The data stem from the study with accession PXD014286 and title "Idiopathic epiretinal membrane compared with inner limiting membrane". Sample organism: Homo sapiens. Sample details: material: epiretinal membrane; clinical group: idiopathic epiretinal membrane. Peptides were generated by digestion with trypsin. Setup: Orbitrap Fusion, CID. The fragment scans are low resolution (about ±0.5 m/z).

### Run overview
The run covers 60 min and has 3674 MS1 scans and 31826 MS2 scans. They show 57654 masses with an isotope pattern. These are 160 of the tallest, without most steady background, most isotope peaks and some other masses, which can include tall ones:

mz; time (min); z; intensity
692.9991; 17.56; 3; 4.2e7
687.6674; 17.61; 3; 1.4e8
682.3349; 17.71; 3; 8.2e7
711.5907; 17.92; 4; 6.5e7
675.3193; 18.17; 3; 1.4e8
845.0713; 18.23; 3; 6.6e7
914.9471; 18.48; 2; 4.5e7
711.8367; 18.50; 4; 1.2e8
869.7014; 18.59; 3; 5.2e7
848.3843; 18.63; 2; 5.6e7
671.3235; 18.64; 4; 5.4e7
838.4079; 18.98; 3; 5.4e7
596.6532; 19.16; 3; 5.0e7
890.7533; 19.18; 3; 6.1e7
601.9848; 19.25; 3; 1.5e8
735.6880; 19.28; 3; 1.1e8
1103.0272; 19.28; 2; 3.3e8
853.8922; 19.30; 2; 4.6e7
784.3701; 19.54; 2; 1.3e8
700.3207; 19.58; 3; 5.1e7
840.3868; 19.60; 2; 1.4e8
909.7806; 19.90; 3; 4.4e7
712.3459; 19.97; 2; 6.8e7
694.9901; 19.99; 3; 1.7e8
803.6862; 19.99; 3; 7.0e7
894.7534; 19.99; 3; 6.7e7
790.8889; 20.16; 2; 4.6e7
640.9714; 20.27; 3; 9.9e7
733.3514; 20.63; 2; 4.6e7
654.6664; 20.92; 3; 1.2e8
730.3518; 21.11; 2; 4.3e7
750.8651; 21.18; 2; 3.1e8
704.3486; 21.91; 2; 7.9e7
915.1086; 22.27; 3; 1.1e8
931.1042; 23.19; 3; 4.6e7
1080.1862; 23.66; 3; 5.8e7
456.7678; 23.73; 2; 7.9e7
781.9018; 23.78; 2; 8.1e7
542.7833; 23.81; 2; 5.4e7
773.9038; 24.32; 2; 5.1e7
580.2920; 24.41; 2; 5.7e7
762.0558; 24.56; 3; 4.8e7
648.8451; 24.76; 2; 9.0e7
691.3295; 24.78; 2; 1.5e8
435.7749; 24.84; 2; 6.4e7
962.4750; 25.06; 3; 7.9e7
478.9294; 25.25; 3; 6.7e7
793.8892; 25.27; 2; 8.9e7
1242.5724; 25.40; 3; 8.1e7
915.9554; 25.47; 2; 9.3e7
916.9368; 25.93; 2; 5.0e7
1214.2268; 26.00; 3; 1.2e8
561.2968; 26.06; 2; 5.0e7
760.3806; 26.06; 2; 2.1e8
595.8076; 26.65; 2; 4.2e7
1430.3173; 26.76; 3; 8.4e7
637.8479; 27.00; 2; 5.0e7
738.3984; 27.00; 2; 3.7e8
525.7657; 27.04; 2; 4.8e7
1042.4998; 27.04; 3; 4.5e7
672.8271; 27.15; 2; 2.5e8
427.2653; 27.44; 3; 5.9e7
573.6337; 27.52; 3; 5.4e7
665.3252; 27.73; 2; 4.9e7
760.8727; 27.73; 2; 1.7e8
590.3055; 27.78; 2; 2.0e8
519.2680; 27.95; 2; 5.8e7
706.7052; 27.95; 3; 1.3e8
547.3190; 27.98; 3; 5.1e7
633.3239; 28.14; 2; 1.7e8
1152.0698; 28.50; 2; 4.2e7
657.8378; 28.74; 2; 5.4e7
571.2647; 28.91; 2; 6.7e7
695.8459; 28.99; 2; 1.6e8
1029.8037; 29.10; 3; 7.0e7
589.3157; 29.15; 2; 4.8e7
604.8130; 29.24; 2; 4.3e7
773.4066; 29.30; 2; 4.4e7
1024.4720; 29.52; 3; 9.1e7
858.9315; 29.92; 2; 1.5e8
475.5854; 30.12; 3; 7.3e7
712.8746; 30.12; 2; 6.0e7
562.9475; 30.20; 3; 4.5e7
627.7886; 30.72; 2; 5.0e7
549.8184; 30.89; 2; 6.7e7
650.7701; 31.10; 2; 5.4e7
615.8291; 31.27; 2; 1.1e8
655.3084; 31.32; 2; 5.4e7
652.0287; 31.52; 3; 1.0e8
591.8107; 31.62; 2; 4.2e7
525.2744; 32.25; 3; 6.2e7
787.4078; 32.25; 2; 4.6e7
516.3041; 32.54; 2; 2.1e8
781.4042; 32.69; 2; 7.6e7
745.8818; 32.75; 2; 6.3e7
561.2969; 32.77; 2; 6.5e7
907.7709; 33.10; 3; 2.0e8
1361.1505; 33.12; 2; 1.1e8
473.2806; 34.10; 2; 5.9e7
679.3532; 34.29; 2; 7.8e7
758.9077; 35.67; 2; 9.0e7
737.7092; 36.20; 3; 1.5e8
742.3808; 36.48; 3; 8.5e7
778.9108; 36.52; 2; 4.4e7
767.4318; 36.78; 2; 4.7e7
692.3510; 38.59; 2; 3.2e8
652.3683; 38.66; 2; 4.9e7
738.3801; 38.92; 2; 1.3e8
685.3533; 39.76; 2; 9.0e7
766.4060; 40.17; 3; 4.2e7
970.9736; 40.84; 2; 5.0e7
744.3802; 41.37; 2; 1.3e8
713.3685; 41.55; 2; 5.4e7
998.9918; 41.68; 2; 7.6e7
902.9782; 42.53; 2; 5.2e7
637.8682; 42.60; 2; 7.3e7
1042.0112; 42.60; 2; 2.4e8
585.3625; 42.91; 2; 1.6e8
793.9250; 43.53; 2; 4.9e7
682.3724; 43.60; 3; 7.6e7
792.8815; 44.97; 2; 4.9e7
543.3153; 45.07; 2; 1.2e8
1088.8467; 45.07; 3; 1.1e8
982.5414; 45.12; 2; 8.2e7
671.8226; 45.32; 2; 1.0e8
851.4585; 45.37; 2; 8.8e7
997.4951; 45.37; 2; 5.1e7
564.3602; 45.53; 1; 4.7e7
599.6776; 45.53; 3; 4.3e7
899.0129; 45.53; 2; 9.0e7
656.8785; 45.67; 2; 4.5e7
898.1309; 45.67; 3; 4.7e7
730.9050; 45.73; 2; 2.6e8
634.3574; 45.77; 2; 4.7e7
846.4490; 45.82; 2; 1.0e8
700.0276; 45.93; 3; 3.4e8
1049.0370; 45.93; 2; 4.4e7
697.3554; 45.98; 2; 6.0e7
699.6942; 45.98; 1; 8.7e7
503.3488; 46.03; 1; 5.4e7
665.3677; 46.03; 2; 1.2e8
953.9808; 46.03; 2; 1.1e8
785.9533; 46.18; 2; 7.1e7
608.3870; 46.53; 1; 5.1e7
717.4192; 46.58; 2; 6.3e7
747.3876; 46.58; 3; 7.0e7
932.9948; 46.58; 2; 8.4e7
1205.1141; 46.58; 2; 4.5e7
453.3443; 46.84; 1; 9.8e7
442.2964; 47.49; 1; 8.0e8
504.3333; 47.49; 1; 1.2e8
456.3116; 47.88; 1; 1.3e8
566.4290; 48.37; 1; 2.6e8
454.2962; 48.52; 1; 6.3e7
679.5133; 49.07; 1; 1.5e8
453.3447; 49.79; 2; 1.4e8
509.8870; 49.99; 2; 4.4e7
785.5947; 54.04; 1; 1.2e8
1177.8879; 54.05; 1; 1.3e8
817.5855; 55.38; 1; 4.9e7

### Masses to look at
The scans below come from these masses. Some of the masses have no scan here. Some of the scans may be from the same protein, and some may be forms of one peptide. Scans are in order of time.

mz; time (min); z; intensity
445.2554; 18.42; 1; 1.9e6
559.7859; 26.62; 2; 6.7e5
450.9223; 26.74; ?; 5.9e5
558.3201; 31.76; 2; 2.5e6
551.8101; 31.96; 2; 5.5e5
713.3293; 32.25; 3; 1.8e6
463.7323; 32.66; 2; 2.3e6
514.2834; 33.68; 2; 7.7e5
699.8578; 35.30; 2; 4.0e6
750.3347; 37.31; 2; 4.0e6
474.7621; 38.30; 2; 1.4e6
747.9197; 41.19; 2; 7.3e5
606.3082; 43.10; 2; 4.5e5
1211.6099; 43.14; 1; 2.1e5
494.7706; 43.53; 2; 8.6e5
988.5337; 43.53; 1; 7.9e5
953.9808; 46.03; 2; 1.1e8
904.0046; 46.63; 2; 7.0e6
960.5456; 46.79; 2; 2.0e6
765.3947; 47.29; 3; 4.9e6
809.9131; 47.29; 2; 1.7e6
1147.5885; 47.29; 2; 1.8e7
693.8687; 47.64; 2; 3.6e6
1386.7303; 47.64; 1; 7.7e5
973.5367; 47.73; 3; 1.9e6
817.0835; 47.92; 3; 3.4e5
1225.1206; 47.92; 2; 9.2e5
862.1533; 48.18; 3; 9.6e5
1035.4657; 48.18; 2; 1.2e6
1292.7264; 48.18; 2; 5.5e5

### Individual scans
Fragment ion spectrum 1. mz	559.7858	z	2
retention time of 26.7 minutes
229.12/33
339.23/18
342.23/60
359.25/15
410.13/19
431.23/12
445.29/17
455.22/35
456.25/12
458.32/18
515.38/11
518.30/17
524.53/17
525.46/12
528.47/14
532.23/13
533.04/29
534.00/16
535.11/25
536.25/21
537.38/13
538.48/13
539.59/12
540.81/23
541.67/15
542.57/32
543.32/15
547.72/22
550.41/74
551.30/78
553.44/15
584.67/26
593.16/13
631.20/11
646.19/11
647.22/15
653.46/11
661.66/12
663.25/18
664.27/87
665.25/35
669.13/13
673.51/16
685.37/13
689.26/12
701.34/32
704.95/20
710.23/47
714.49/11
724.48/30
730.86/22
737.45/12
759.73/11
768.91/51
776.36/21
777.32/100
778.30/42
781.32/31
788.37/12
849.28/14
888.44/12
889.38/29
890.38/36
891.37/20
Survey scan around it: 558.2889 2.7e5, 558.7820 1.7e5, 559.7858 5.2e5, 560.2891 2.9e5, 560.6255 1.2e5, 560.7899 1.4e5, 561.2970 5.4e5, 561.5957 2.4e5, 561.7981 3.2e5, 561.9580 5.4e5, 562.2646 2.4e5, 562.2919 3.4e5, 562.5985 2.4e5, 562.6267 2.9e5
Peptide: NNLIETMQR [98%]
Protein: Opticin (OPTC, Q9UBM4)
Interpreted peaks:
535.11: y4
664.27: y5
777.32: y6
890.38: y7
229.12: b2
342.23: b3
455.22: b4
685.37: b6
550.41: prec-H2O 2+
456.25: b4 isotope
665.25: y5 isotope
778.30: y6 isotope
891.37: y7 isotope

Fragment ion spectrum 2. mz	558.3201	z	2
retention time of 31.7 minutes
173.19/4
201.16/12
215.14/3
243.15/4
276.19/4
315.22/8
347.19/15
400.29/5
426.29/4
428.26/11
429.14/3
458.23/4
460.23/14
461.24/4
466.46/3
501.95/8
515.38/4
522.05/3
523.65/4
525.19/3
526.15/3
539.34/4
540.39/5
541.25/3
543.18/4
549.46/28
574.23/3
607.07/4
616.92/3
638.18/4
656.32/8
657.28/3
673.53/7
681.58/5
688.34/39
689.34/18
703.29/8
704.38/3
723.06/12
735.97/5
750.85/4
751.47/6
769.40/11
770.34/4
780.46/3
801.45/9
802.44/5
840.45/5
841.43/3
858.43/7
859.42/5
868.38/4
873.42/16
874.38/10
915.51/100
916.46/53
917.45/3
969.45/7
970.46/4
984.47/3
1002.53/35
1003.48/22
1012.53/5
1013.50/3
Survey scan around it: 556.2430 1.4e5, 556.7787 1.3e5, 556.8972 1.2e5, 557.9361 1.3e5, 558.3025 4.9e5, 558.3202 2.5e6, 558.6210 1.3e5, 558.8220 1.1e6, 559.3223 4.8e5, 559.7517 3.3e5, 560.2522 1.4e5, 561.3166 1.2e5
Peptide: ASVGLEVLAEK [99%]
Protein: Acidic leucine-rich nuclear phosphoprotein 32 family member D (ANP32D, O95626)
Interpreted peaks:
276.19: y2
347.19: y3
460.23: y4
688.34: y6
801.45: y7
858.43: y8
315.22: b4
428.26: b5
656.32: b7
769.40: b8
969.45: b10
539.34: b6-H2O
751.47: b8-H2O
549.46: prec-H2O 2+
429.14: b5 isotope
461.24: y4 isotope
657.28: b7 isotope
689.34: y6 isotope
770.34: b8 isotope
802.44: y7 isotope
970.46: b10 isotope

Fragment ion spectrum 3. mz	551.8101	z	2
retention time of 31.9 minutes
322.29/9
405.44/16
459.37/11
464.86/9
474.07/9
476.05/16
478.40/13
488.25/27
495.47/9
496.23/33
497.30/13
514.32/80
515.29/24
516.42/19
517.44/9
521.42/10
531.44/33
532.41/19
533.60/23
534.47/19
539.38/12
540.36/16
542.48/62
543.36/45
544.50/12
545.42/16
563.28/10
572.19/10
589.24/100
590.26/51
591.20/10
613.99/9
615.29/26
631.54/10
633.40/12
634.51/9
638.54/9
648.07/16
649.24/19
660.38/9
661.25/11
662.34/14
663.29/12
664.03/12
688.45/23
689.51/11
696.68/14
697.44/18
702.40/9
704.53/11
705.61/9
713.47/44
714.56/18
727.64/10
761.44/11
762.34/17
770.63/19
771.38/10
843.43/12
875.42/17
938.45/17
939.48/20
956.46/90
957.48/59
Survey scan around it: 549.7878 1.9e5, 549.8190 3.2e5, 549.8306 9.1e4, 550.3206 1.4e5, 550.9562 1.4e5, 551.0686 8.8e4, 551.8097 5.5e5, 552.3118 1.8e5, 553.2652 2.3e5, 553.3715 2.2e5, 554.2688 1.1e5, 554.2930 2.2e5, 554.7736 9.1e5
Peptide: VISTITNNIQ [99%]
Protein: Transforming growth factor-beta-induced protein ig-h3 (TGFBI, Q15582)
Interpreted peaks:
488.25: y4
589.24: y5
702.40: y6
514.32: b5
615.29: b6
843.43: b8
956.46: b9
572.19: y5-NH3
496.23: b5-H2O
938.45: b9-H2O
939.48: b9-NH3
542.48: prec-H2O 2+
497.30: b5-H2O isotope
515.29: b5 isotope
590.26: y5 isotope
957.48: b9 isotope

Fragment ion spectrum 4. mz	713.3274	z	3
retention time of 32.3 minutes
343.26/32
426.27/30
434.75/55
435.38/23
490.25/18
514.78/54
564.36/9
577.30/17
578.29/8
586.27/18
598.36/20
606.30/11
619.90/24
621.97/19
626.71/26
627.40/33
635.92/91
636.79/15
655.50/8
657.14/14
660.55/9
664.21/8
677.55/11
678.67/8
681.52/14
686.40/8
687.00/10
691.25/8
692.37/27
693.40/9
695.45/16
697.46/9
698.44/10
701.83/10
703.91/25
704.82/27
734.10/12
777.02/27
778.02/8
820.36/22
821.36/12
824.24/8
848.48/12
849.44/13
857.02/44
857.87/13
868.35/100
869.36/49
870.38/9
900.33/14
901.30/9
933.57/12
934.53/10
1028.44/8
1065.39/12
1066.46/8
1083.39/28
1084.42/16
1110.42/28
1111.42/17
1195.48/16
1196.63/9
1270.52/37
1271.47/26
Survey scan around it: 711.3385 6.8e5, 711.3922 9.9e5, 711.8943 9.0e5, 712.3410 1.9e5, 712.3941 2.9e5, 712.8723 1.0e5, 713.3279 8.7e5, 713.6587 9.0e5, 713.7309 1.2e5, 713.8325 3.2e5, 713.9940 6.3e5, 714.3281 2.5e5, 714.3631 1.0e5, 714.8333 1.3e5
Peptide: GTIGFHDGDPLC[Carbamidomethyl]PNAC[Carbamidomethyl]PPGR [90%]
Protein: Collagen alpha-1(IX) chain (COL9A1, P20849)
Interpreted peaks:
426.27: y4
586.27: y5
657.14: y6
868.35: y8
434.75: y8 2+
1028.44: y9
514.78: y9 2+
619.90: y11 2+
677.55: y12 2+
900.33: b9
1110.42: b11
1270.52: b12
635.92: b12 2+
777.02: b15 2+
857.02: b16 2+
490.25: b10-H2O 2+
626.71: b12-H2O 2+
869.36: y8 isotope
901.30: b9 isotope
1111.42: b11 isotope
1271.47: b12 isotope

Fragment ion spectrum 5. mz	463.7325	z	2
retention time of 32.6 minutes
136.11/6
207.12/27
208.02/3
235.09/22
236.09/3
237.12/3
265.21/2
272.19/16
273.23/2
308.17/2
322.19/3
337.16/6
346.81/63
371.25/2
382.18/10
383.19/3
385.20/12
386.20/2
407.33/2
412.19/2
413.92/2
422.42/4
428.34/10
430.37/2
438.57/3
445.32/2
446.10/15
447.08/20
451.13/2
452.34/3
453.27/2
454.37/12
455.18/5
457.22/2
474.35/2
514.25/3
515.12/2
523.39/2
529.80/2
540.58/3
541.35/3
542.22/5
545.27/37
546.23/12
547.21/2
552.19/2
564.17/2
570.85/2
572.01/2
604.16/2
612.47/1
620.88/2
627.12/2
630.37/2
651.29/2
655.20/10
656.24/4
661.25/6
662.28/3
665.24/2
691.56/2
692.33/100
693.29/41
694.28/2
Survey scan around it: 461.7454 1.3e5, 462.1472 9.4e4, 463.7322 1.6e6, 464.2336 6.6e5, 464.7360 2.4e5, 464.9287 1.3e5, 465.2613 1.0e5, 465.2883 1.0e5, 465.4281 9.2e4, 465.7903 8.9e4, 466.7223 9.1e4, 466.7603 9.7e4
Peptide: AYFC[Carbamidomethyl]LPR [99%]
Protein: Opticin (OPTC, Q9UBM4)
Interpreted peaks:
272.19: y2
385.20: y3
545.27: y4
692.33: y5
346.81: y5 2+
428.34: y6 2+
235.09: b2
382.18: b3
542.22: b4
655.20: b5
207.12: a2
136.11: immonium Y
383.19: b3 isotope
386.20: y3 isotope
546.23: y4 isotope
656.24: b5 isotope
693.29: y5 isotope

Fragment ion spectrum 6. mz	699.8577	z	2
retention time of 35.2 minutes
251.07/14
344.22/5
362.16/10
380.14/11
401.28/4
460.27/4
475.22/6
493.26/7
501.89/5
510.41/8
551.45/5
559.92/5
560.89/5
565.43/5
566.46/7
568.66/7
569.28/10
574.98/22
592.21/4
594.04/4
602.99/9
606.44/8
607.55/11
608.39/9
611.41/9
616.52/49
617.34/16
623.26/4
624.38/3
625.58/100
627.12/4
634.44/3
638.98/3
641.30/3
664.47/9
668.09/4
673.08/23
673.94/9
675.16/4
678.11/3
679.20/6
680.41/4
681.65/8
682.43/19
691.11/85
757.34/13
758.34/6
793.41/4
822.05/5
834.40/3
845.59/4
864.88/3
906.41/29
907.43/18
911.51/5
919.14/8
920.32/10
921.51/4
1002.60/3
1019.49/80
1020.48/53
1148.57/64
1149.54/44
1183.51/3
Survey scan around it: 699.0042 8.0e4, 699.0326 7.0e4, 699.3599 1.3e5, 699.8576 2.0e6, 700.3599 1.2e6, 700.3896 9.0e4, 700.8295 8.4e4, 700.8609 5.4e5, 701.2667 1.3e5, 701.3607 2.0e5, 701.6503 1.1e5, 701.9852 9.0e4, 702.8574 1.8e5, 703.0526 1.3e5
Peptide: SVHLQNNLIETM [99%]
Protein: Opticin (OPTC, Q9UBM4)
Interpreted peaks:
251.07: y2
380.14: y3
493.26: y4
834.40: y7
565.43: b5
679.20: b6
793.41: b7
906.41: b8
1019.49: b9
510.41: b9 2+
1148.57: b10
574.98: b10 2+
625.58: b11 2+
362.16: y3-H2O
475.22: y4-H2O
1002.60: b9-NH3
691.11: prec-H2O 2+
907.43: b8 isotope
1020.48: b9 isotope
1149.54: b10 isotope

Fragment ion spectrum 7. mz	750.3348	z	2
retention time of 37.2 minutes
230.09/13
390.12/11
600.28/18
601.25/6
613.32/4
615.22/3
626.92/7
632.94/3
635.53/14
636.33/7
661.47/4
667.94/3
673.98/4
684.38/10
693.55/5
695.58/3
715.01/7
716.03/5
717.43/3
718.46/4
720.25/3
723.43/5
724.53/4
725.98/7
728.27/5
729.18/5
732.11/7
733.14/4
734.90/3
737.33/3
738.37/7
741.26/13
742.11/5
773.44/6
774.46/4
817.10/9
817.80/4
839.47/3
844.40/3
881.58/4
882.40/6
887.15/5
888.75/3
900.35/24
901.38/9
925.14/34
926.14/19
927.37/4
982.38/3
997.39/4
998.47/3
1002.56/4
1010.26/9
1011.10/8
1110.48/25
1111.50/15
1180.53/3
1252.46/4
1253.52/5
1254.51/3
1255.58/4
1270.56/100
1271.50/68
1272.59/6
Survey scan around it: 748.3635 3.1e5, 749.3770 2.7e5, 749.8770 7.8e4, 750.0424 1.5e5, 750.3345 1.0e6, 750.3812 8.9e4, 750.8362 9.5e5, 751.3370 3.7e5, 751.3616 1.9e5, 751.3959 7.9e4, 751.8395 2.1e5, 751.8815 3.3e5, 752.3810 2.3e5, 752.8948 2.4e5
Compared with scan 4, this peptide measures about 638.31 Da lighter. Recurring here: that scan's b9, b11 and b12. Moved by the same mass: scan 4's y8 to 230.09 (y2 here), y9 to 390.12 (y3 here).
Peptide: GTIGFHDGDPLC[Carbamidomethyl]PN [99%]
Protein: Collagen alpha-1(IX) chain (COL9A1, P20849)
Interpreted peaks:
230.09: y2
390.12: y3
600.28: y5
613.32: b6
728.27: b7
900.35: b9
997.39: b10
1110.48: b11
1270.56: b12
684.38: b13 2+
882.40: b9-H2O
1252.46: b12-H2O
741.26: prec-H2O 2+
601.25: y5 isotope
901.38: b9 isotope
998.47: b10 isotope
1111.50: b11 isotope
1271.50: b12 isotope

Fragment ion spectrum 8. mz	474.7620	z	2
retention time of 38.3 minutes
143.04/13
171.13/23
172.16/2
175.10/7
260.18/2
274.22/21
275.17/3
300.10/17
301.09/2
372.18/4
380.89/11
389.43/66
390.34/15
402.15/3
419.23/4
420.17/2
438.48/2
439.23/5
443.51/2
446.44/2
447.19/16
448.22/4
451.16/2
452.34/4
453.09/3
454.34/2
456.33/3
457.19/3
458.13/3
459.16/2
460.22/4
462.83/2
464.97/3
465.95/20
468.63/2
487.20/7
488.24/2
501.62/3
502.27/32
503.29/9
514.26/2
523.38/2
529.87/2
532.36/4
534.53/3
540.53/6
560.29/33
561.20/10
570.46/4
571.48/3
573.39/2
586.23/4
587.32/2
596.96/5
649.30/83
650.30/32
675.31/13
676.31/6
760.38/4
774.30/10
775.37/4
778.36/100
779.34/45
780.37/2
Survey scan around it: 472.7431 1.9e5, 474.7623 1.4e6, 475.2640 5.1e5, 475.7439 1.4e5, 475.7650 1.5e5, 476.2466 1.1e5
Peptide: GIEFLDVR [99%]
Protein: Opticin (OPTC, Q9UBM4)
Interpreted peaks:
175.10: y1
274.22: y2
502.27: y4
649.30: y5
778.36: y6
171.13: b2
300.10: b3
447.19: b4
560.29: b5
675.31: b6
774.30: b7
372.18: y3-NH3
760.38: y6-H2O
380.89: y6-H2O 2+
143.04: a2
419.23: a4
465.95: prec-H2O 2+
448.22: b4 isotope
503.29: y4 isotope
561.20: b5 isotope
650.30: y5 isotope
676.31: b6 isotope
775.37: b7 isotope
779.34: y6 isotope

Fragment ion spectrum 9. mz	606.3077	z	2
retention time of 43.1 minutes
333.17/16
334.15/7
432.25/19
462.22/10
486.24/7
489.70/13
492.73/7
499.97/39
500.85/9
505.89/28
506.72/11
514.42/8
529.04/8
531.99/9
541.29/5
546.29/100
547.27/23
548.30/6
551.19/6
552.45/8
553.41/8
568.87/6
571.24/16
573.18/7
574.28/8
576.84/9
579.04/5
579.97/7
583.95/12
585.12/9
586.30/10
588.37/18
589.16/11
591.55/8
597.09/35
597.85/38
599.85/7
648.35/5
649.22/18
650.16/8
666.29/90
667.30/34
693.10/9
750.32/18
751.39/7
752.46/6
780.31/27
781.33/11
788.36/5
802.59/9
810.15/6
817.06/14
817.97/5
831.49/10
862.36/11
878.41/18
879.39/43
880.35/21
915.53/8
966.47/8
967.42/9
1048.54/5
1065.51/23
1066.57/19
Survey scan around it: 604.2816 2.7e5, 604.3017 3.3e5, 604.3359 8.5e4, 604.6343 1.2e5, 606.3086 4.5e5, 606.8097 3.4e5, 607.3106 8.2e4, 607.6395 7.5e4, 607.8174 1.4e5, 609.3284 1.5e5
Peptide: GLYQGFNVSVQ [99%]
Protein: ADP/ATP translocase 2 (SLC25A5, P05141) (or a close relative)
Interpreted peaks:
333.17: y3
432.25: y4
546.29: y5
750.32: y7
878.41: y8
334.15: b3
462.22: b4
666.29: b6
780.31: b7
879.39: b8
966.47: b9
1065.51: b10
648.35: b6-H2O
649.22: b6-NH3
862.36: b8-NH3
1048.54: b10-NH3
597.09: prec-H2O 2+
547.27: y5 isotope
650.16: b6-NH3 isotope
667.30: b6 isotope
751.39: y7 isotope
781.33: b7 isotope
880.35: b8 isotope
1066.57: b10 isotope

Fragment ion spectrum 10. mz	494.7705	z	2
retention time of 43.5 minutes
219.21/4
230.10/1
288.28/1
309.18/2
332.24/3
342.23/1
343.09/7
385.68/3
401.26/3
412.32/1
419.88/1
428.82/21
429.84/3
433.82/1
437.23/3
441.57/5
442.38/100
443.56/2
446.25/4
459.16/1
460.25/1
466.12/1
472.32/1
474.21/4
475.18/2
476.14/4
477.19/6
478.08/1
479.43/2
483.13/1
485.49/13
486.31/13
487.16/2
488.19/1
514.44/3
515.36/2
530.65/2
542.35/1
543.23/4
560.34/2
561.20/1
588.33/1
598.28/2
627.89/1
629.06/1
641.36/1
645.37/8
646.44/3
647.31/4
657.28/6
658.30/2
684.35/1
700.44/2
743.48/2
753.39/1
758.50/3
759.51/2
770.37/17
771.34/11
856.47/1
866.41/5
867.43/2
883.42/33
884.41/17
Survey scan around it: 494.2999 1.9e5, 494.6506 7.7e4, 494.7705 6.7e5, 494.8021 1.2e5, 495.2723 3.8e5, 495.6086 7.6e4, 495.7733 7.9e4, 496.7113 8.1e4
Peptide: IDLSNNLIS [99%]
Protein: Opticin (OPTC, Q9UBM4) (or a close relative)
Interpreted peaks:
219.21: y2
332.24: y3
446.25: y4
560.34: y5
647.31: y6
657.28: b6
770.37: b7
883.42: b8
866.41: b8-NH3
401.26: a4
485.49: prec-H2O 2+
658.30: b6 isotope
771.34: b7 isotope
867.43: b8-NH3 isotope
884.41: b8 isotope

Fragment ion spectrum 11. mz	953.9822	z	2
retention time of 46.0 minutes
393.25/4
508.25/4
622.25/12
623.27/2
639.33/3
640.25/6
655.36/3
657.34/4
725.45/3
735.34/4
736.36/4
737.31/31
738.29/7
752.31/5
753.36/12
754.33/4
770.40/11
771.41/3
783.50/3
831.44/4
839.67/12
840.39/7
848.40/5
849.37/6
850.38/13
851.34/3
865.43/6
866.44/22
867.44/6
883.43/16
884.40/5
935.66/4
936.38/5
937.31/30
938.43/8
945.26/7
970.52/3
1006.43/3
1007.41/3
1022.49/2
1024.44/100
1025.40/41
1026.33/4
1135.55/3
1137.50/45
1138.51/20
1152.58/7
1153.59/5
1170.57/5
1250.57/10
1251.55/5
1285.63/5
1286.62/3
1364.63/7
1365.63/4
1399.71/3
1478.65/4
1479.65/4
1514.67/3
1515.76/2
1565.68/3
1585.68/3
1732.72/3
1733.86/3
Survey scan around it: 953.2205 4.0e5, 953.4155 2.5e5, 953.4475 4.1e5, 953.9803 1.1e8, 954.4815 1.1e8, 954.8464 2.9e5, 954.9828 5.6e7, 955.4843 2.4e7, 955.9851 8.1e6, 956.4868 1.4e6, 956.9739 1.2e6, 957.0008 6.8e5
Relative to scan 10, this peptide measures about 918.42 Da heavier. Recurring here: that scan's b6, b7 and b8. Moved by the same mass: that scan's y2 to 1137.50 (y10 here), y3 to 1250.57 (y11 here), y4 to 1364.63 (y12 here), y5 to 1478.65 (y13 here), y6 to 1565.68 (y14 here).
Peptide: IDLSNNLISSIDNDAFR [99%]
Protein: Opticin (OPTC, Q9UBM4)
Interpreted peaks:
393.25: y3
508.25: y4
622.25: y5
737.31: y6
850.38: y7
937.31: y8
1024.44: y9
1137.50: y10
1250.57: y11
1364.63: y12
1478.65: y13
1565.68: y14
783.50: y14 2+
839.67: y15 2+
657.34: b6
770.40: b7
883.43: b8
970.52: b9
1170.57: b11
1285.63: b12
1399.71: b13
1514.67: b14
1585.68: b15
1732.72: b16
1006.43: y9-H2O
639.33: b6-H2O
640.25: b6-NH3
752.31: b7-H2O
753.36: b7-NH3
865.43: b8-H2O
866.44: b8-NH3
1152.58: b11-H2O
623.27: y5 isotope
738.29: y6 isotope
754.33: b7-NH3 isotope
771.41: b7 isotope
851.34: y7 isotope
867.44: b8-NH3 isotope
884.40: b8 isotope
938.43: y8 isotope
1025.40: y9 isotope
1138.51: y10 isotope
1251.55: y11 isotope
1286.62: b12 isotope
1365.63: y12 isotope
1479.65: y13 isotope
1515.76: b14 isotope
1733.86: b16 isotope

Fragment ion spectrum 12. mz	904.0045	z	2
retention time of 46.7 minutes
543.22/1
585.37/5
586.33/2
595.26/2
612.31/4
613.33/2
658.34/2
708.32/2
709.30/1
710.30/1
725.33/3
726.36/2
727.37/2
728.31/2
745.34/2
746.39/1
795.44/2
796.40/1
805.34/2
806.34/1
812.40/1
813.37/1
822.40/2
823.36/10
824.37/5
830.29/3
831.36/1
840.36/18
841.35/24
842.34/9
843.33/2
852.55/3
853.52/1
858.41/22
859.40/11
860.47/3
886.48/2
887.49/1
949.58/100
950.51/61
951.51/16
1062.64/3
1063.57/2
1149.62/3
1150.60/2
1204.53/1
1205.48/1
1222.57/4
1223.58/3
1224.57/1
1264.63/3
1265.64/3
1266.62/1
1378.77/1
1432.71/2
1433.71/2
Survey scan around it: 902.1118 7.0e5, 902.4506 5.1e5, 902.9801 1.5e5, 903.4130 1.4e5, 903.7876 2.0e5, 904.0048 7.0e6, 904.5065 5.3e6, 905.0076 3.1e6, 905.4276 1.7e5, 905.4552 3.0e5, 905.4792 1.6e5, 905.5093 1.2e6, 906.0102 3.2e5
Peptide: SDNLLDSIPGPLPLSLR [99%]
Protein: Opticin (OPTC, Q9UBM4)
Interpreted peaks:
585.37: y5
852.55: y8
949.58: y9
1062.64: y10
1149.62: y11
1264.63: y12
658.34: b6
745.34: b7
858.41: b8
1222.57: b12
840.36: b8-H2O
841.35: b8-NH3
586.33: y5 isotope
746.39: b7 isotope
842.34: b8-NH3 isotope
853.52: y8 isotope
859.40: b8 isotope
950.51: y9 isotope
1063.57: y10 isotope
1150.60: y11 isotope
1223.58: b12 isotope
1265.64: y12 isotope

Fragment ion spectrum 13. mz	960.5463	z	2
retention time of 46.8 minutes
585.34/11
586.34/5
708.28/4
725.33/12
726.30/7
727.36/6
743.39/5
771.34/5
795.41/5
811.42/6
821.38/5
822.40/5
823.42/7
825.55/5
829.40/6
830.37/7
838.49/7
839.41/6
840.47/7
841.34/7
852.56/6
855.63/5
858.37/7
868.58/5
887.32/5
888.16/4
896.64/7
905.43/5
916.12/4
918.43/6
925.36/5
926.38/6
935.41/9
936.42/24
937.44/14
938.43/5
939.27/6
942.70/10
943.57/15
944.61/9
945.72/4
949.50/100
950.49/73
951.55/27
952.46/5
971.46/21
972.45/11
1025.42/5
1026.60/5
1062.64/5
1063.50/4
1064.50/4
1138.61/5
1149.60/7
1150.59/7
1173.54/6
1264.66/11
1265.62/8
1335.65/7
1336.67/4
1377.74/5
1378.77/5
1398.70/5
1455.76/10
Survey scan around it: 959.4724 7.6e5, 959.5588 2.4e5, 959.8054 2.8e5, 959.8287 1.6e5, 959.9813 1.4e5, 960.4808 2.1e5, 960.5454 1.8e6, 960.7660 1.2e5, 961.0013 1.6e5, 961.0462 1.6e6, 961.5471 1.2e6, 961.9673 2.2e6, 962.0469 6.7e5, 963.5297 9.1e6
Relative to scan 12, the neutral mass is about 113.08 Da heavier. The peaks in common include scan 12's y5, y8, y9, y10, y11 and y12. Moved by the same mass: scan 12's b6 to 771.34 (b7 here), b7 to 858.37 (b8 here), b8 to 971.46 (b9 here), b12 to 1335.65 (b13 here).
Peptide: LSDNLLDSIPGPLPLSLR [90%]
Protein: Opticin (OPTC, Q9UBM4)
Interpreted peaks:
585.34: y5
795.41: y7
852.56: y8
949.50: y9
1062.64: y10
1149.60: y11
1264.66: y12
1377.74: y13
771.34: b7
858.37: b8
971.46: b9
1335.65: b13
840.47: b8-H2O
743.39: a7
830.37: a8
586.34: y5 isotope
950.49: y9 isotope
972.45: b9 isotope
1265.62: y12 isotope
1336.67: b13 isotope
1378.77: y13 isotope

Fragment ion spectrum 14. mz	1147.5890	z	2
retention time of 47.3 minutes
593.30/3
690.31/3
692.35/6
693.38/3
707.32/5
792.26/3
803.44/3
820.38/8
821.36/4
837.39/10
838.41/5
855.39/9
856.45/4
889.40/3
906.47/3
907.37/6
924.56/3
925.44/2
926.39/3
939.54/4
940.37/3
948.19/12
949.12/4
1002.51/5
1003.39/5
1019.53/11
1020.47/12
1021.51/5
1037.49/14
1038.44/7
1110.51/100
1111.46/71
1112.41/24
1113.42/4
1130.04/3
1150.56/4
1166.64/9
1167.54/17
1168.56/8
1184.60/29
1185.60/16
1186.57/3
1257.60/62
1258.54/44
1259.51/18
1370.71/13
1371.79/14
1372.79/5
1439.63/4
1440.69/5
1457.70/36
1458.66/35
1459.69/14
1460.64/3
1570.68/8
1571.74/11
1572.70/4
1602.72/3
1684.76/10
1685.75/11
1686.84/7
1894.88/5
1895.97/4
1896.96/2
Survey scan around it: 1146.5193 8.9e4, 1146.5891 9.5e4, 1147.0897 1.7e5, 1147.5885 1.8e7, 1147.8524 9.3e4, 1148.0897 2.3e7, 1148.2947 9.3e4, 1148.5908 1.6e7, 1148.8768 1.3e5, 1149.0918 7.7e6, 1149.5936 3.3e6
Peptide: LDGNPINLSLFPSAYFC[Carbamidomethyl]LPR [99%]
Protein: Opticin (OPTC, Q9UBM4)
Interpreted peaks:
692.35: y5
855.39: y6
926.39: y7
1110.51: y9
1257.60: y10
1370.71: y11
1457.70: y12
1570.68: y13
1684.76: y14
1894.88: y16
948.19: y16 2+
837.39: b8
924.56: b9
1037.49: b10
1184.60: b11
1602.72: b15
1440.69: y12-NH3
593.30: b6-NH3
707.32: b7-NH3
820.38: b8-NH3
906.47: b9-H2O
907.37: b9-NH3
1019.53: b10-H2O
1020.47: b10-NH3
1166.64: b11-H2O
1167.54: b11-NH3
693.38: y5 isotope
821.36: b8-NH3 isotope
856.45: y6 isotope
1021.51: b10-NH3 isotope
1038.44: b10 isotope
1111.46: y9 isotope
1168.56: b11-NH3 isotope
1185.60: b11 isotope
1258.54: y10 isotope
1458.66: y12 isotope
1685.75: y14 isotope
1895.97: y16 isotope

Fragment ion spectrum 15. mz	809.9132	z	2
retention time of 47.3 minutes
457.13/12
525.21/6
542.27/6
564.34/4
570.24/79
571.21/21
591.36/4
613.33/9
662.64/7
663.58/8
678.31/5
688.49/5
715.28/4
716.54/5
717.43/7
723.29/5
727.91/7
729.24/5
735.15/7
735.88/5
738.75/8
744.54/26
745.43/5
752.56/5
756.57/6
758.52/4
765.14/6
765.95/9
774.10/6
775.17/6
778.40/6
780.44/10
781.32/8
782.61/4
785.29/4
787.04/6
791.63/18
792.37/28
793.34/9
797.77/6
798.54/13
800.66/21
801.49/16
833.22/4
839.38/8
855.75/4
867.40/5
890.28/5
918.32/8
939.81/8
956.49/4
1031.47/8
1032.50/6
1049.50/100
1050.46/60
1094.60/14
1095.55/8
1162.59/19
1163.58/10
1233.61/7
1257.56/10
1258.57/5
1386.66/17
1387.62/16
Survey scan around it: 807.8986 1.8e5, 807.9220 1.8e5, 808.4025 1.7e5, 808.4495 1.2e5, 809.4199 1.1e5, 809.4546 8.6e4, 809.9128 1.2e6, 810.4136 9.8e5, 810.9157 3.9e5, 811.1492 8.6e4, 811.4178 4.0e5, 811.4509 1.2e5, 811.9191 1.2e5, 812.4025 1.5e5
Peptide: GC[Carbamidomethyl]PAALPLSNLYETL [99%]
Protein: Transforming growth factor-beta-induced protein ig-h3 (TGFBI, Q15582)
Interpreted peaks:
525.21: y4
839.38: y7
1049.50: y9
1162.59: y10
1233.61: y11
457.13: b5
570.24: b6
780.44: b8
867.40: b9
1094.60: b11
1257.56: b12
1386.66: b13
1031.47: y9-H2O
542.27: a6
800.66: prec-H2O 2+
571.21: b6 isotope
1050.46: y9 isotope
1095.55: b11 isotope
1163.58: y10 isotope
1258.57: b12 isotope
1387.62: b13 isotope

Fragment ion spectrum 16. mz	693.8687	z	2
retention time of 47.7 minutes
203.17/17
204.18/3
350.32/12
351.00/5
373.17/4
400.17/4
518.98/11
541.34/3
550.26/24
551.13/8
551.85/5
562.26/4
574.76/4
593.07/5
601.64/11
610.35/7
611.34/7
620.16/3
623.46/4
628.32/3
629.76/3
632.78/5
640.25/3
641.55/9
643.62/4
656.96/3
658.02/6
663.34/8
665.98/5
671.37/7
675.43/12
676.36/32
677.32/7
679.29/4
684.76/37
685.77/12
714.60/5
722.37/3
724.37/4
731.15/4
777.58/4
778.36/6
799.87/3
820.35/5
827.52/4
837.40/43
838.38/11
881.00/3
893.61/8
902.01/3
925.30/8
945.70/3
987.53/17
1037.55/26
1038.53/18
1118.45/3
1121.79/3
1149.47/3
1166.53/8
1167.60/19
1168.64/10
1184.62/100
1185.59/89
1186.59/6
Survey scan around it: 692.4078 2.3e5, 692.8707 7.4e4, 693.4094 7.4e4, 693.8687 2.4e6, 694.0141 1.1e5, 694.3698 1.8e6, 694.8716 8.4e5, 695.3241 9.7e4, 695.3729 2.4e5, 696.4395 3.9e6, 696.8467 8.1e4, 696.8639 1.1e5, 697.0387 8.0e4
Compared with scan 14, this peptide measures about 907.44 Da lighter. Recurring here: scan 14's b8, b10 and b11. Shifted by that mass: scan 14's y9 to 203.17 (y2 here), y10 to 350.32 (y3 here), y12 to 550.26 (y5 here), y13 to 663.34 (y6 here), y16 to 987.53 (y9 here).
Peptide: LDGNPINLSLFPS [99%]
Protein: Opticin (OPTC, Q9UBM4)
Interpreted peaks:
203.17: y2
350.32: y3
550.26: y5
663.34: y6
987.53: y9
400.17: b4
610.35: b6
724.37: b7
837.40: b8
1037.55: b10
1184.62: b11
820.35: b8-NH3
1166.53: b11-H2O
1167.60: b11-NH3
684.76: prec-H2O 2+
551.13: y5 isotope
838.38: b8 isotope
1038.53: b10 isotope
1168.64: b11-NH3 isotope
1185.59: b11 isotope

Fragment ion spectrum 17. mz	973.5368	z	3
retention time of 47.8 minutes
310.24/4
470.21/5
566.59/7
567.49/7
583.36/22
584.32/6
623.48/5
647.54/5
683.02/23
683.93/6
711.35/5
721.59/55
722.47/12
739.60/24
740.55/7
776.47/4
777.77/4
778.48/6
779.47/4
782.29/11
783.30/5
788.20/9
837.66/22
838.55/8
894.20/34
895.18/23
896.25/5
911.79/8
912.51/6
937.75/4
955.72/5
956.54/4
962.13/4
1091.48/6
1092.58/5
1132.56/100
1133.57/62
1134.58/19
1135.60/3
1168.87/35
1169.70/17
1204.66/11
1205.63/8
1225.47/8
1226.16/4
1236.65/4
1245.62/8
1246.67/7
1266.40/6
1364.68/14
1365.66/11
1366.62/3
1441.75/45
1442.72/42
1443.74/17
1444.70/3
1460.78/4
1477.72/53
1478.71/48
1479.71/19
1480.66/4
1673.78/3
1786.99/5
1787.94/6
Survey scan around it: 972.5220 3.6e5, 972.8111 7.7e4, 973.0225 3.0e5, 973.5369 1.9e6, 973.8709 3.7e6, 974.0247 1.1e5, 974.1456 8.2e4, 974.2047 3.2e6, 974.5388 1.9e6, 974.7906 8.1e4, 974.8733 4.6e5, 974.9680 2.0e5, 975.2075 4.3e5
Peptide: QDLILPENQLEALPVLPSGIEFLDVR [90%]
Protein: Opticin (OPTC, Q9UBM4)
Interpreted peaks:
1132.56: y10
1245.62: y11
623.48: y11 2+
1441.75: y13
721.59: y13 2+
777.77: y14 2+
1168.87: y21 2+
470.21: b4
583.36: b5
1364.68: b12
683.02: b12 2+
1477.72: b13
739.60: b13 2+
788.20: b14 2+
1673.78: b15
837.66: b15 2+
1786.99: b16
894.20: b16 2+
1460.78: b13-NH3
584.32: b5 isotope
1133.57: y10 isotope
1246.67: y11 isotope
1365.66: b12 isotope
1442.72: y13 isotope
1478.71: b13 isotope
1787.94: b16 isotope

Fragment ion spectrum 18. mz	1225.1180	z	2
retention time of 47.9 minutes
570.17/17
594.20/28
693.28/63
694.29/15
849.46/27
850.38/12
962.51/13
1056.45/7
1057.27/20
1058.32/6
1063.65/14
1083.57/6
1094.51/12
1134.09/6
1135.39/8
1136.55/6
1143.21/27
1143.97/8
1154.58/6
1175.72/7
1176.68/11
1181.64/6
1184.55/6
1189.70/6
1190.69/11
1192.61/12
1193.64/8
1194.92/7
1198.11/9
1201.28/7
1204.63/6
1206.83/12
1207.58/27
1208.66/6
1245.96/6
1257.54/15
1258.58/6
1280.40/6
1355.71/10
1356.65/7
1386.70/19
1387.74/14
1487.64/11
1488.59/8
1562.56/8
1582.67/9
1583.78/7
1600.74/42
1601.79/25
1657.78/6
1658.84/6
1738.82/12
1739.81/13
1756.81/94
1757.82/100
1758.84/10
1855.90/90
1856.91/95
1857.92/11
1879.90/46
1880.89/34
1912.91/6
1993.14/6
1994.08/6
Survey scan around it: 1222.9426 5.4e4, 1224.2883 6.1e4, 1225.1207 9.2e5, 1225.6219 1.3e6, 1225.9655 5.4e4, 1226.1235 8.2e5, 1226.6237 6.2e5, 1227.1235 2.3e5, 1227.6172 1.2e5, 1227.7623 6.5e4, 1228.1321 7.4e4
Relative to scan 15, the neutral mass is about 830.41 Da heavier. Recurring here: scan 15's b6, b11, b12 and b13. Shifted by that mass: that scan's y4 to 1355.71 (y13 here), y9 to 1879.90 (y18 here), y10 to 1993.14 (y19 here).
Peptide: GC[Carbamidomethyl]PAALPLSNLYETLGVVGSTTTQ [99%]
Protein: Transforming growth factor-beta-induced protein ig-h3 (TGFBI, Q15582)
Interpreted peaks:
594.20: y6
693.28: y7
962.51: y10
1063.65: y11
1192.61: y12
1355.71: y13
1582.67: y15
1879.90: y18
1993.14: y19
570.17: b6
1094.51: b11
1257.54: b12
1386.70: b13
1487.64: b14
1600.74: b15
1657.78: b16
1756.81: b17
1855.90: b18
1912.91: b19
1738.82: b17-H2O
849.46: y9 or b9-H2O
694.29: y7 isotope
1193.64: y12 isotope
1258.58: b12 isotope
1356.65: y13 isotope
1387.74: b13 isotope
1488.59: b14 isotope
1601.79: b15 isotope
1658.84: b16 isotope
1757.82: b17 isotope
1856.91: b18 isotope
1880.89: y18 isotope
1994.08: y19 isotope

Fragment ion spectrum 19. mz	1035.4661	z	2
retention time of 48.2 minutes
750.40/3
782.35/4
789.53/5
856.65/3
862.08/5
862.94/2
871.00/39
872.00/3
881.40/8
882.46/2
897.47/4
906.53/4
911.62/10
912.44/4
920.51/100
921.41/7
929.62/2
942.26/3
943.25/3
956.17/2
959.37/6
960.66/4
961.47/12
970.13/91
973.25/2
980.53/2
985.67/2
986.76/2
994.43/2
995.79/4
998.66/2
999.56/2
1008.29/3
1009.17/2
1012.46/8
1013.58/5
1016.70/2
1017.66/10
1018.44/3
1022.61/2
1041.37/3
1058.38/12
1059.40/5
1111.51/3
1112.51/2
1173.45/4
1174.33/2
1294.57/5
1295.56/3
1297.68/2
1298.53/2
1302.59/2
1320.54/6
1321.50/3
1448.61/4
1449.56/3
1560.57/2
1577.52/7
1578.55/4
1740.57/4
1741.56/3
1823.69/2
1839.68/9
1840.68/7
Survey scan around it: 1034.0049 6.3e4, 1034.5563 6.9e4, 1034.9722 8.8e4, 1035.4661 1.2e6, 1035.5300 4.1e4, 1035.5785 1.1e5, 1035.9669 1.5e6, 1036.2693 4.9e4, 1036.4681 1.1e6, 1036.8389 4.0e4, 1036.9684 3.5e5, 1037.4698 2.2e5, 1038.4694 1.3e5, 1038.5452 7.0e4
Peptide: ELDENGDGEVDFQEYVVL [90%]
Protein: Protein S100-A1 (S100A1, P23297)
Interpreted peaks:
750.40: y6
897.47: y7
1012.46: y8
1111.51: y9
959.37: b9
1058.38: b10
1173.45: b11
1320.54: b12
1448.61: b13
1577.52: b14
1740.57: b15
1839.68: b16
994.43: y8-H2O
942.26: b9-NH3
1041.37: b10-NH3
1302.59: b12-H2O
1560.57: b14-NH3
1013.58: y8 isotope
1059.40: b10 isotope
1112.51: y9 isotope
1174.33: b11 isotope
1321.50: b12 isotope
1449.56: b13 isotope
1578.55: b14 isotope
1741.56: b15 isotope
1840.68: b16 isotope

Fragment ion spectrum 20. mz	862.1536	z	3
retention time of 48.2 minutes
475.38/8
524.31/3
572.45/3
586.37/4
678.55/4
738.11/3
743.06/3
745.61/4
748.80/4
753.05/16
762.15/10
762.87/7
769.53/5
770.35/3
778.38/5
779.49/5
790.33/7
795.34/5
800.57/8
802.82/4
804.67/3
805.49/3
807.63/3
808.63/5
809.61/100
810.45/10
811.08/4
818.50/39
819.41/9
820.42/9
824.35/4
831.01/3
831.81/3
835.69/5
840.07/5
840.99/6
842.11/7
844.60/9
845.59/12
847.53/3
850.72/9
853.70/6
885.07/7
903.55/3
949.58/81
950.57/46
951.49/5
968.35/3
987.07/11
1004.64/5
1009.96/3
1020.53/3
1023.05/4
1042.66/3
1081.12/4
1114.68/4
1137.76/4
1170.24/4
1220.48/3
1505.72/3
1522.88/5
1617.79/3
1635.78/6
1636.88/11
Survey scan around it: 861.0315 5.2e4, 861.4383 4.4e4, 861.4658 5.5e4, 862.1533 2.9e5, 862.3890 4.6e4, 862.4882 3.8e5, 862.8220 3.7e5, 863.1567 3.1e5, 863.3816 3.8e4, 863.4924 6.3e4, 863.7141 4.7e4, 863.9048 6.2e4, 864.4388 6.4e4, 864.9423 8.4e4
Relative to scan 13, this peptide measures about 664.36 Da heavier. The peaks in common include that scan's y9. Shifted by that mass: scan 13's b8 to 1522.88 (b13 here), b9 to 1635.78 (b14 here).
Peptide: LQFLYLSDNLLDSIPGPLPLSLR [90%]
Protein: Opticin (OPTC, Q9UBM4)
Interpreted peaks:
949.58: y9
475.38: y9 2+
778.38: b6
1522.88: b13
762.15: b13 2+
1635.78: b14
818.50: b14 2+
847.53: b7-H2O
753.05: b13-H2O 2+
809.61: b14-H2O 2+
950.57: y9 isotope

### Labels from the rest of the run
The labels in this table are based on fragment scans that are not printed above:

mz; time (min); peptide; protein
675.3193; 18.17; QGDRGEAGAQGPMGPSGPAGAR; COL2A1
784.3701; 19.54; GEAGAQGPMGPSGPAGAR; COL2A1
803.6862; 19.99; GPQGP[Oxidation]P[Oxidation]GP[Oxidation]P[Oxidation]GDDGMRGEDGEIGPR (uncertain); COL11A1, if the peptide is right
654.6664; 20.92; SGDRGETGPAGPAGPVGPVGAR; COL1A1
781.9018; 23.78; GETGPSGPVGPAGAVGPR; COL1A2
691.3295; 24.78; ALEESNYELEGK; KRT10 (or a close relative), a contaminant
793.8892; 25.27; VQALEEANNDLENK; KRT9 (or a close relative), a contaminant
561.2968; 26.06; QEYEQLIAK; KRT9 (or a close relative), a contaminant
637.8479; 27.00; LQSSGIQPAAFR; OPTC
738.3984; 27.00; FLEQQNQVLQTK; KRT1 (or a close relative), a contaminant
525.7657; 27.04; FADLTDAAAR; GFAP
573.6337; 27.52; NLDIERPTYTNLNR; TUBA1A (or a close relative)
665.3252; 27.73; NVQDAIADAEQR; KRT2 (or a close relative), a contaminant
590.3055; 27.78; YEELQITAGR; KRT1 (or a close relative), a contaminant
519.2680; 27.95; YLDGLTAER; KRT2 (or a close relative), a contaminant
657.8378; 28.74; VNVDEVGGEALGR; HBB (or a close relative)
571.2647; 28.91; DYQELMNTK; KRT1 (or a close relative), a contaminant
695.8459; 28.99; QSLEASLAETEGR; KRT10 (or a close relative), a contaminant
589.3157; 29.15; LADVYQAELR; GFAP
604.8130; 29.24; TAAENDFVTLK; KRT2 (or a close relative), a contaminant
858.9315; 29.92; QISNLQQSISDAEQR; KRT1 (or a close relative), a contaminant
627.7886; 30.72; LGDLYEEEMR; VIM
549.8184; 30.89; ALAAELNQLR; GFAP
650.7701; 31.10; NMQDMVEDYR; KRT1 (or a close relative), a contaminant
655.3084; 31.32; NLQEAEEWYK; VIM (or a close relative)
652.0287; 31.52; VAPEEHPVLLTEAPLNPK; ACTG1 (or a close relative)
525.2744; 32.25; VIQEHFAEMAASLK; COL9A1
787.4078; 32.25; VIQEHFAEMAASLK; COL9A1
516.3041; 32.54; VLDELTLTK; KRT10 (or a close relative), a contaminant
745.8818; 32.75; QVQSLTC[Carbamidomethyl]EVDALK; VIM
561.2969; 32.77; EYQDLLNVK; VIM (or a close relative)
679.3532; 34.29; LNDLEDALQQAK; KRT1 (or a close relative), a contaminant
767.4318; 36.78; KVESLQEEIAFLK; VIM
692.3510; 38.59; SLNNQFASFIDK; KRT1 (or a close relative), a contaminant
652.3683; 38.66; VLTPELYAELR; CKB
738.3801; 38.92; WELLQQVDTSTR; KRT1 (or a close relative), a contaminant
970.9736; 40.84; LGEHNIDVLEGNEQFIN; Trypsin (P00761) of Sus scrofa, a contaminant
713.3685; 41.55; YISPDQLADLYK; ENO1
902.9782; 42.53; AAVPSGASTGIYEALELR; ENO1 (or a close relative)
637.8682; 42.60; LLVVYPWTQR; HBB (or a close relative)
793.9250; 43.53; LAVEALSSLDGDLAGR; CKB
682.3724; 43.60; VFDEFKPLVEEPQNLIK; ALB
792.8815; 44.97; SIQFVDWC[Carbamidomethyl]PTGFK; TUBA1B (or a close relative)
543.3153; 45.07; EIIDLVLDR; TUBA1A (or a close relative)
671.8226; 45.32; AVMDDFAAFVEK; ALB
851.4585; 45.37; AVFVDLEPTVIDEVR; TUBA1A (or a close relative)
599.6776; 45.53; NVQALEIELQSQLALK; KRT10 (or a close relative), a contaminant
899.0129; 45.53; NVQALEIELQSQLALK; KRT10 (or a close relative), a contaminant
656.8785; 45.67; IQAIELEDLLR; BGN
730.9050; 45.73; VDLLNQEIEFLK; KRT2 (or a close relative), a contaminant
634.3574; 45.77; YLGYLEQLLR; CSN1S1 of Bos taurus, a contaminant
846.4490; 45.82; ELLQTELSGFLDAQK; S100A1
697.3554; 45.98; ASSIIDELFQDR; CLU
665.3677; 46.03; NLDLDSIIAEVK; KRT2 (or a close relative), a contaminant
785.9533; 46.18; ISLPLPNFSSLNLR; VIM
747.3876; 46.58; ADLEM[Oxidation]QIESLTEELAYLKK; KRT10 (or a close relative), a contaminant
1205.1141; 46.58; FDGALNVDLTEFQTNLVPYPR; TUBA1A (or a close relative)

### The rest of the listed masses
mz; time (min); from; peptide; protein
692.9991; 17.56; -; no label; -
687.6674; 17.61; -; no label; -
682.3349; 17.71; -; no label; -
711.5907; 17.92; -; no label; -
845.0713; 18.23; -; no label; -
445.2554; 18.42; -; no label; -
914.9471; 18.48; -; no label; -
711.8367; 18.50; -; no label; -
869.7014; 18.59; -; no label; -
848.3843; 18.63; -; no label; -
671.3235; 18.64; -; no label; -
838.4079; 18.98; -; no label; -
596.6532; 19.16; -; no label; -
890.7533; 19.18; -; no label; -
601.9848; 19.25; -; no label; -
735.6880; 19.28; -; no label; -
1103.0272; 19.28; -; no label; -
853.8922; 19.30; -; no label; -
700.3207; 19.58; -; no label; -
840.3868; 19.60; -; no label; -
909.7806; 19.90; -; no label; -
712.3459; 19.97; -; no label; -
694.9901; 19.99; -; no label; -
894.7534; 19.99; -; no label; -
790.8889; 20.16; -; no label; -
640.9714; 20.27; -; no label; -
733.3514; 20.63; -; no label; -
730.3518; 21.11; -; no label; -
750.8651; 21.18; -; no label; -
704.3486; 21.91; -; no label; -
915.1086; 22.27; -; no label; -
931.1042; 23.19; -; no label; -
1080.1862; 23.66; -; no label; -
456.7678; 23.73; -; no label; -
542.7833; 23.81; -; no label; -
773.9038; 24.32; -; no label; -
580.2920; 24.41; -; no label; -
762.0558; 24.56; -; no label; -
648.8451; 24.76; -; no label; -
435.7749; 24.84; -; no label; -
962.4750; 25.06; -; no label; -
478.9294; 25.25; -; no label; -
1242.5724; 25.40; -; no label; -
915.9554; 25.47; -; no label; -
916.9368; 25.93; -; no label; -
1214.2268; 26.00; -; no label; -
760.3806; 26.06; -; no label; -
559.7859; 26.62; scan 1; NNLIETMQR; OPTC
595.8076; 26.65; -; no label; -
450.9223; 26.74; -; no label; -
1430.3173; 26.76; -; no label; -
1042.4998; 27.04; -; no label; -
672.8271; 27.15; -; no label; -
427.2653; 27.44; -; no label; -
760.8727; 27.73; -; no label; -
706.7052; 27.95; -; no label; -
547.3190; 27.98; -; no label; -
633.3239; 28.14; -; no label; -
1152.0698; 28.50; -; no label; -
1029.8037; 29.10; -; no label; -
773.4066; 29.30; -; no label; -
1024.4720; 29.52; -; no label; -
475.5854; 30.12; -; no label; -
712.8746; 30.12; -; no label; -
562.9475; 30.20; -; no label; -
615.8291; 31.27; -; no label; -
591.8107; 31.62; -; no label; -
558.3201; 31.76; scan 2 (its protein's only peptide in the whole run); ASVGLEVLAEK; ANP32D (rests on one peptide)
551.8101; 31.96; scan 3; VISTITNNIQ; TGFBI
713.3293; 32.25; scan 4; GTIGFHDGDPLC[Carbamidomethyl]PNAC[Carbamidomethyl]PPGR; COL9A1
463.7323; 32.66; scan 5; AYFC[Carbamidomethyl]LPR; OPTC
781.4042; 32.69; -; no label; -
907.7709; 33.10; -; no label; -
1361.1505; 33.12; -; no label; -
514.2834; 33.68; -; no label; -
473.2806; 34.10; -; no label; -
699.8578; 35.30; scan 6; SVHLQNNLIETM; OPTC
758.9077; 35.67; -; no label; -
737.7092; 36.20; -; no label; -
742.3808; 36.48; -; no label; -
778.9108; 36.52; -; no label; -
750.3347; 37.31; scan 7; GTIGFHDGDPLC[Carbamidomethyl]PN; COL9A1
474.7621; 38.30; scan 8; GIEFLDVR; OPTC
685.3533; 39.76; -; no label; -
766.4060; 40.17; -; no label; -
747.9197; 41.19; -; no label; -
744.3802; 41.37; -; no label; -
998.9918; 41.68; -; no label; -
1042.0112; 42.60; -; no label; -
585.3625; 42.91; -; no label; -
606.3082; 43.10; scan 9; GLYQGFNVSVQ; SLC25A5 (or a close relative)
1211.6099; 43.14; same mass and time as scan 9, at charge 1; GLYQGFNVSVQ; SLC25A5 (or a close relative)
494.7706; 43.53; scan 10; IDLSNNLIS; OPTC (or a close relative)
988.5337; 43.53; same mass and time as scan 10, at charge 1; IDLSNNLIS; OPTC (or a close relative)
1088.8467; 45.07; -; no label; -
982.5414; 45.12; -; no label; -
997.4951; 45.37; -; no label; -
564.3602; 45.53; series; likely a PEG-type polymer or detergent, in a series 44.026 Da apart in neutral mass; -
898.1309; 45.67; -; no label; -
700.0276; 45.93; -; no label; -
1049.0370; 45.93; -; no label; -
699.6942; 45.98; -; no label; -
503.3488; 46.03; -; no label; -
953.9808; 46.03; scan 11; IDLSNNLISSIDNDAFR; OPTC
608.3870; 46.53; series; likely a PEG-type polymer or detergent, in a series 44.026 Da apart in neutral mass; -
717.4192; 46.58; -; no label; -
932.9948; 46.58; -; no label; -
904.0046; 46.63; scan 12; SDNLLDSIPGPLPLSLR; OPTC
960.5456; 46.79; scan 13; LSDNLLDSIPGPLPLSLR; OPTC
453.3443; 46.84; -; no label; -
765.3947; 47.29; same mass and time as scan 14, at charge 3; LDGNPINLSLFPSAYFC[Carbamidomethyl]LPR; OPTC
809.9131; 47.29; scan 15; GC[Carbamidomethyl]PAALPLSNLYETL; TGFBI
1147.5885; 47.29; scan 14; LDGNPINLSLFPSAYFC[Carbamidomethyl]LPR; OPTC
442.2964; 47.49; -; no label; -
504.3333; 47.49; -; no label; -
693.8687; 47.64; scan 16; LDGNPINLSLFPS; OPTC
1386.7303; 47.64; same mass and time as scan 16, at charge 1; LDGNPINLSLFPS; OPTC
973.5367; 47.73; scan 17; QDLILPENQLEALPVLPSGIEFLDVR; OPTC
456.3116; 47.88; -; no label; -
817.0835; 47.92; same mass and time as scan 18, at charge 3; GC[Carbamidomethyl]PAALPLSNLYETLGVVGSTTTQ; TGFBI
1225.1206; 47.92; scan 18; GC[Carbamidomethyl]PAALPLSNLYETLGVVGSTTTQ; TGFBI
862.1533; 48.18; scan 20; LQFLYLSDNLLDSIPGPLPLSLR; OPTC
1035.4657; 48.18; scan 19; ELDENGDGEVDFQEYVVL; S100A1
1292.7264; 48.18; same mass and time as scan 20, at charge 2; LQFLYLSDNLLDSIPGPLPLSLR; OPTC
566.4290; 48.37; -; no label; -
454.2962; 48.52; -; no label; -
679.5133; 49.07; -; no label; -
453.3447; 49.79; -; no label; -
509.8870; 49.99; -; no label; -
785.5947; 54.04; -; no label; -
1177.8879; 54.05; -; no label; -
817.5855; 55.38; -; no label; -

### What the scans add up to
- Scans 1, 5, 6, 8, 10, 11, 12, 13, 14, 16, 17 and 20: 12 peptides of Opticin (OPTC, Q9UBM4). These scans cover residues 182-198, 204-229, 249-285 and 306-325 of its 332 residues. 1 of the peptides could also come from a close relative.
- Scans 3, 15 and 18: 3 peptides of Transforming growth factor-beta-induced protein ig-h3 (TGFBI, Q15582). These scans cover residues 96-119 and 235-244 of its 683 residues.
- Scans 4 and 7: 2 peptides of Collagen alpha-1(IX) chain (COL9A1, P20849). These scans cover residues 400-419 of its 921 residues.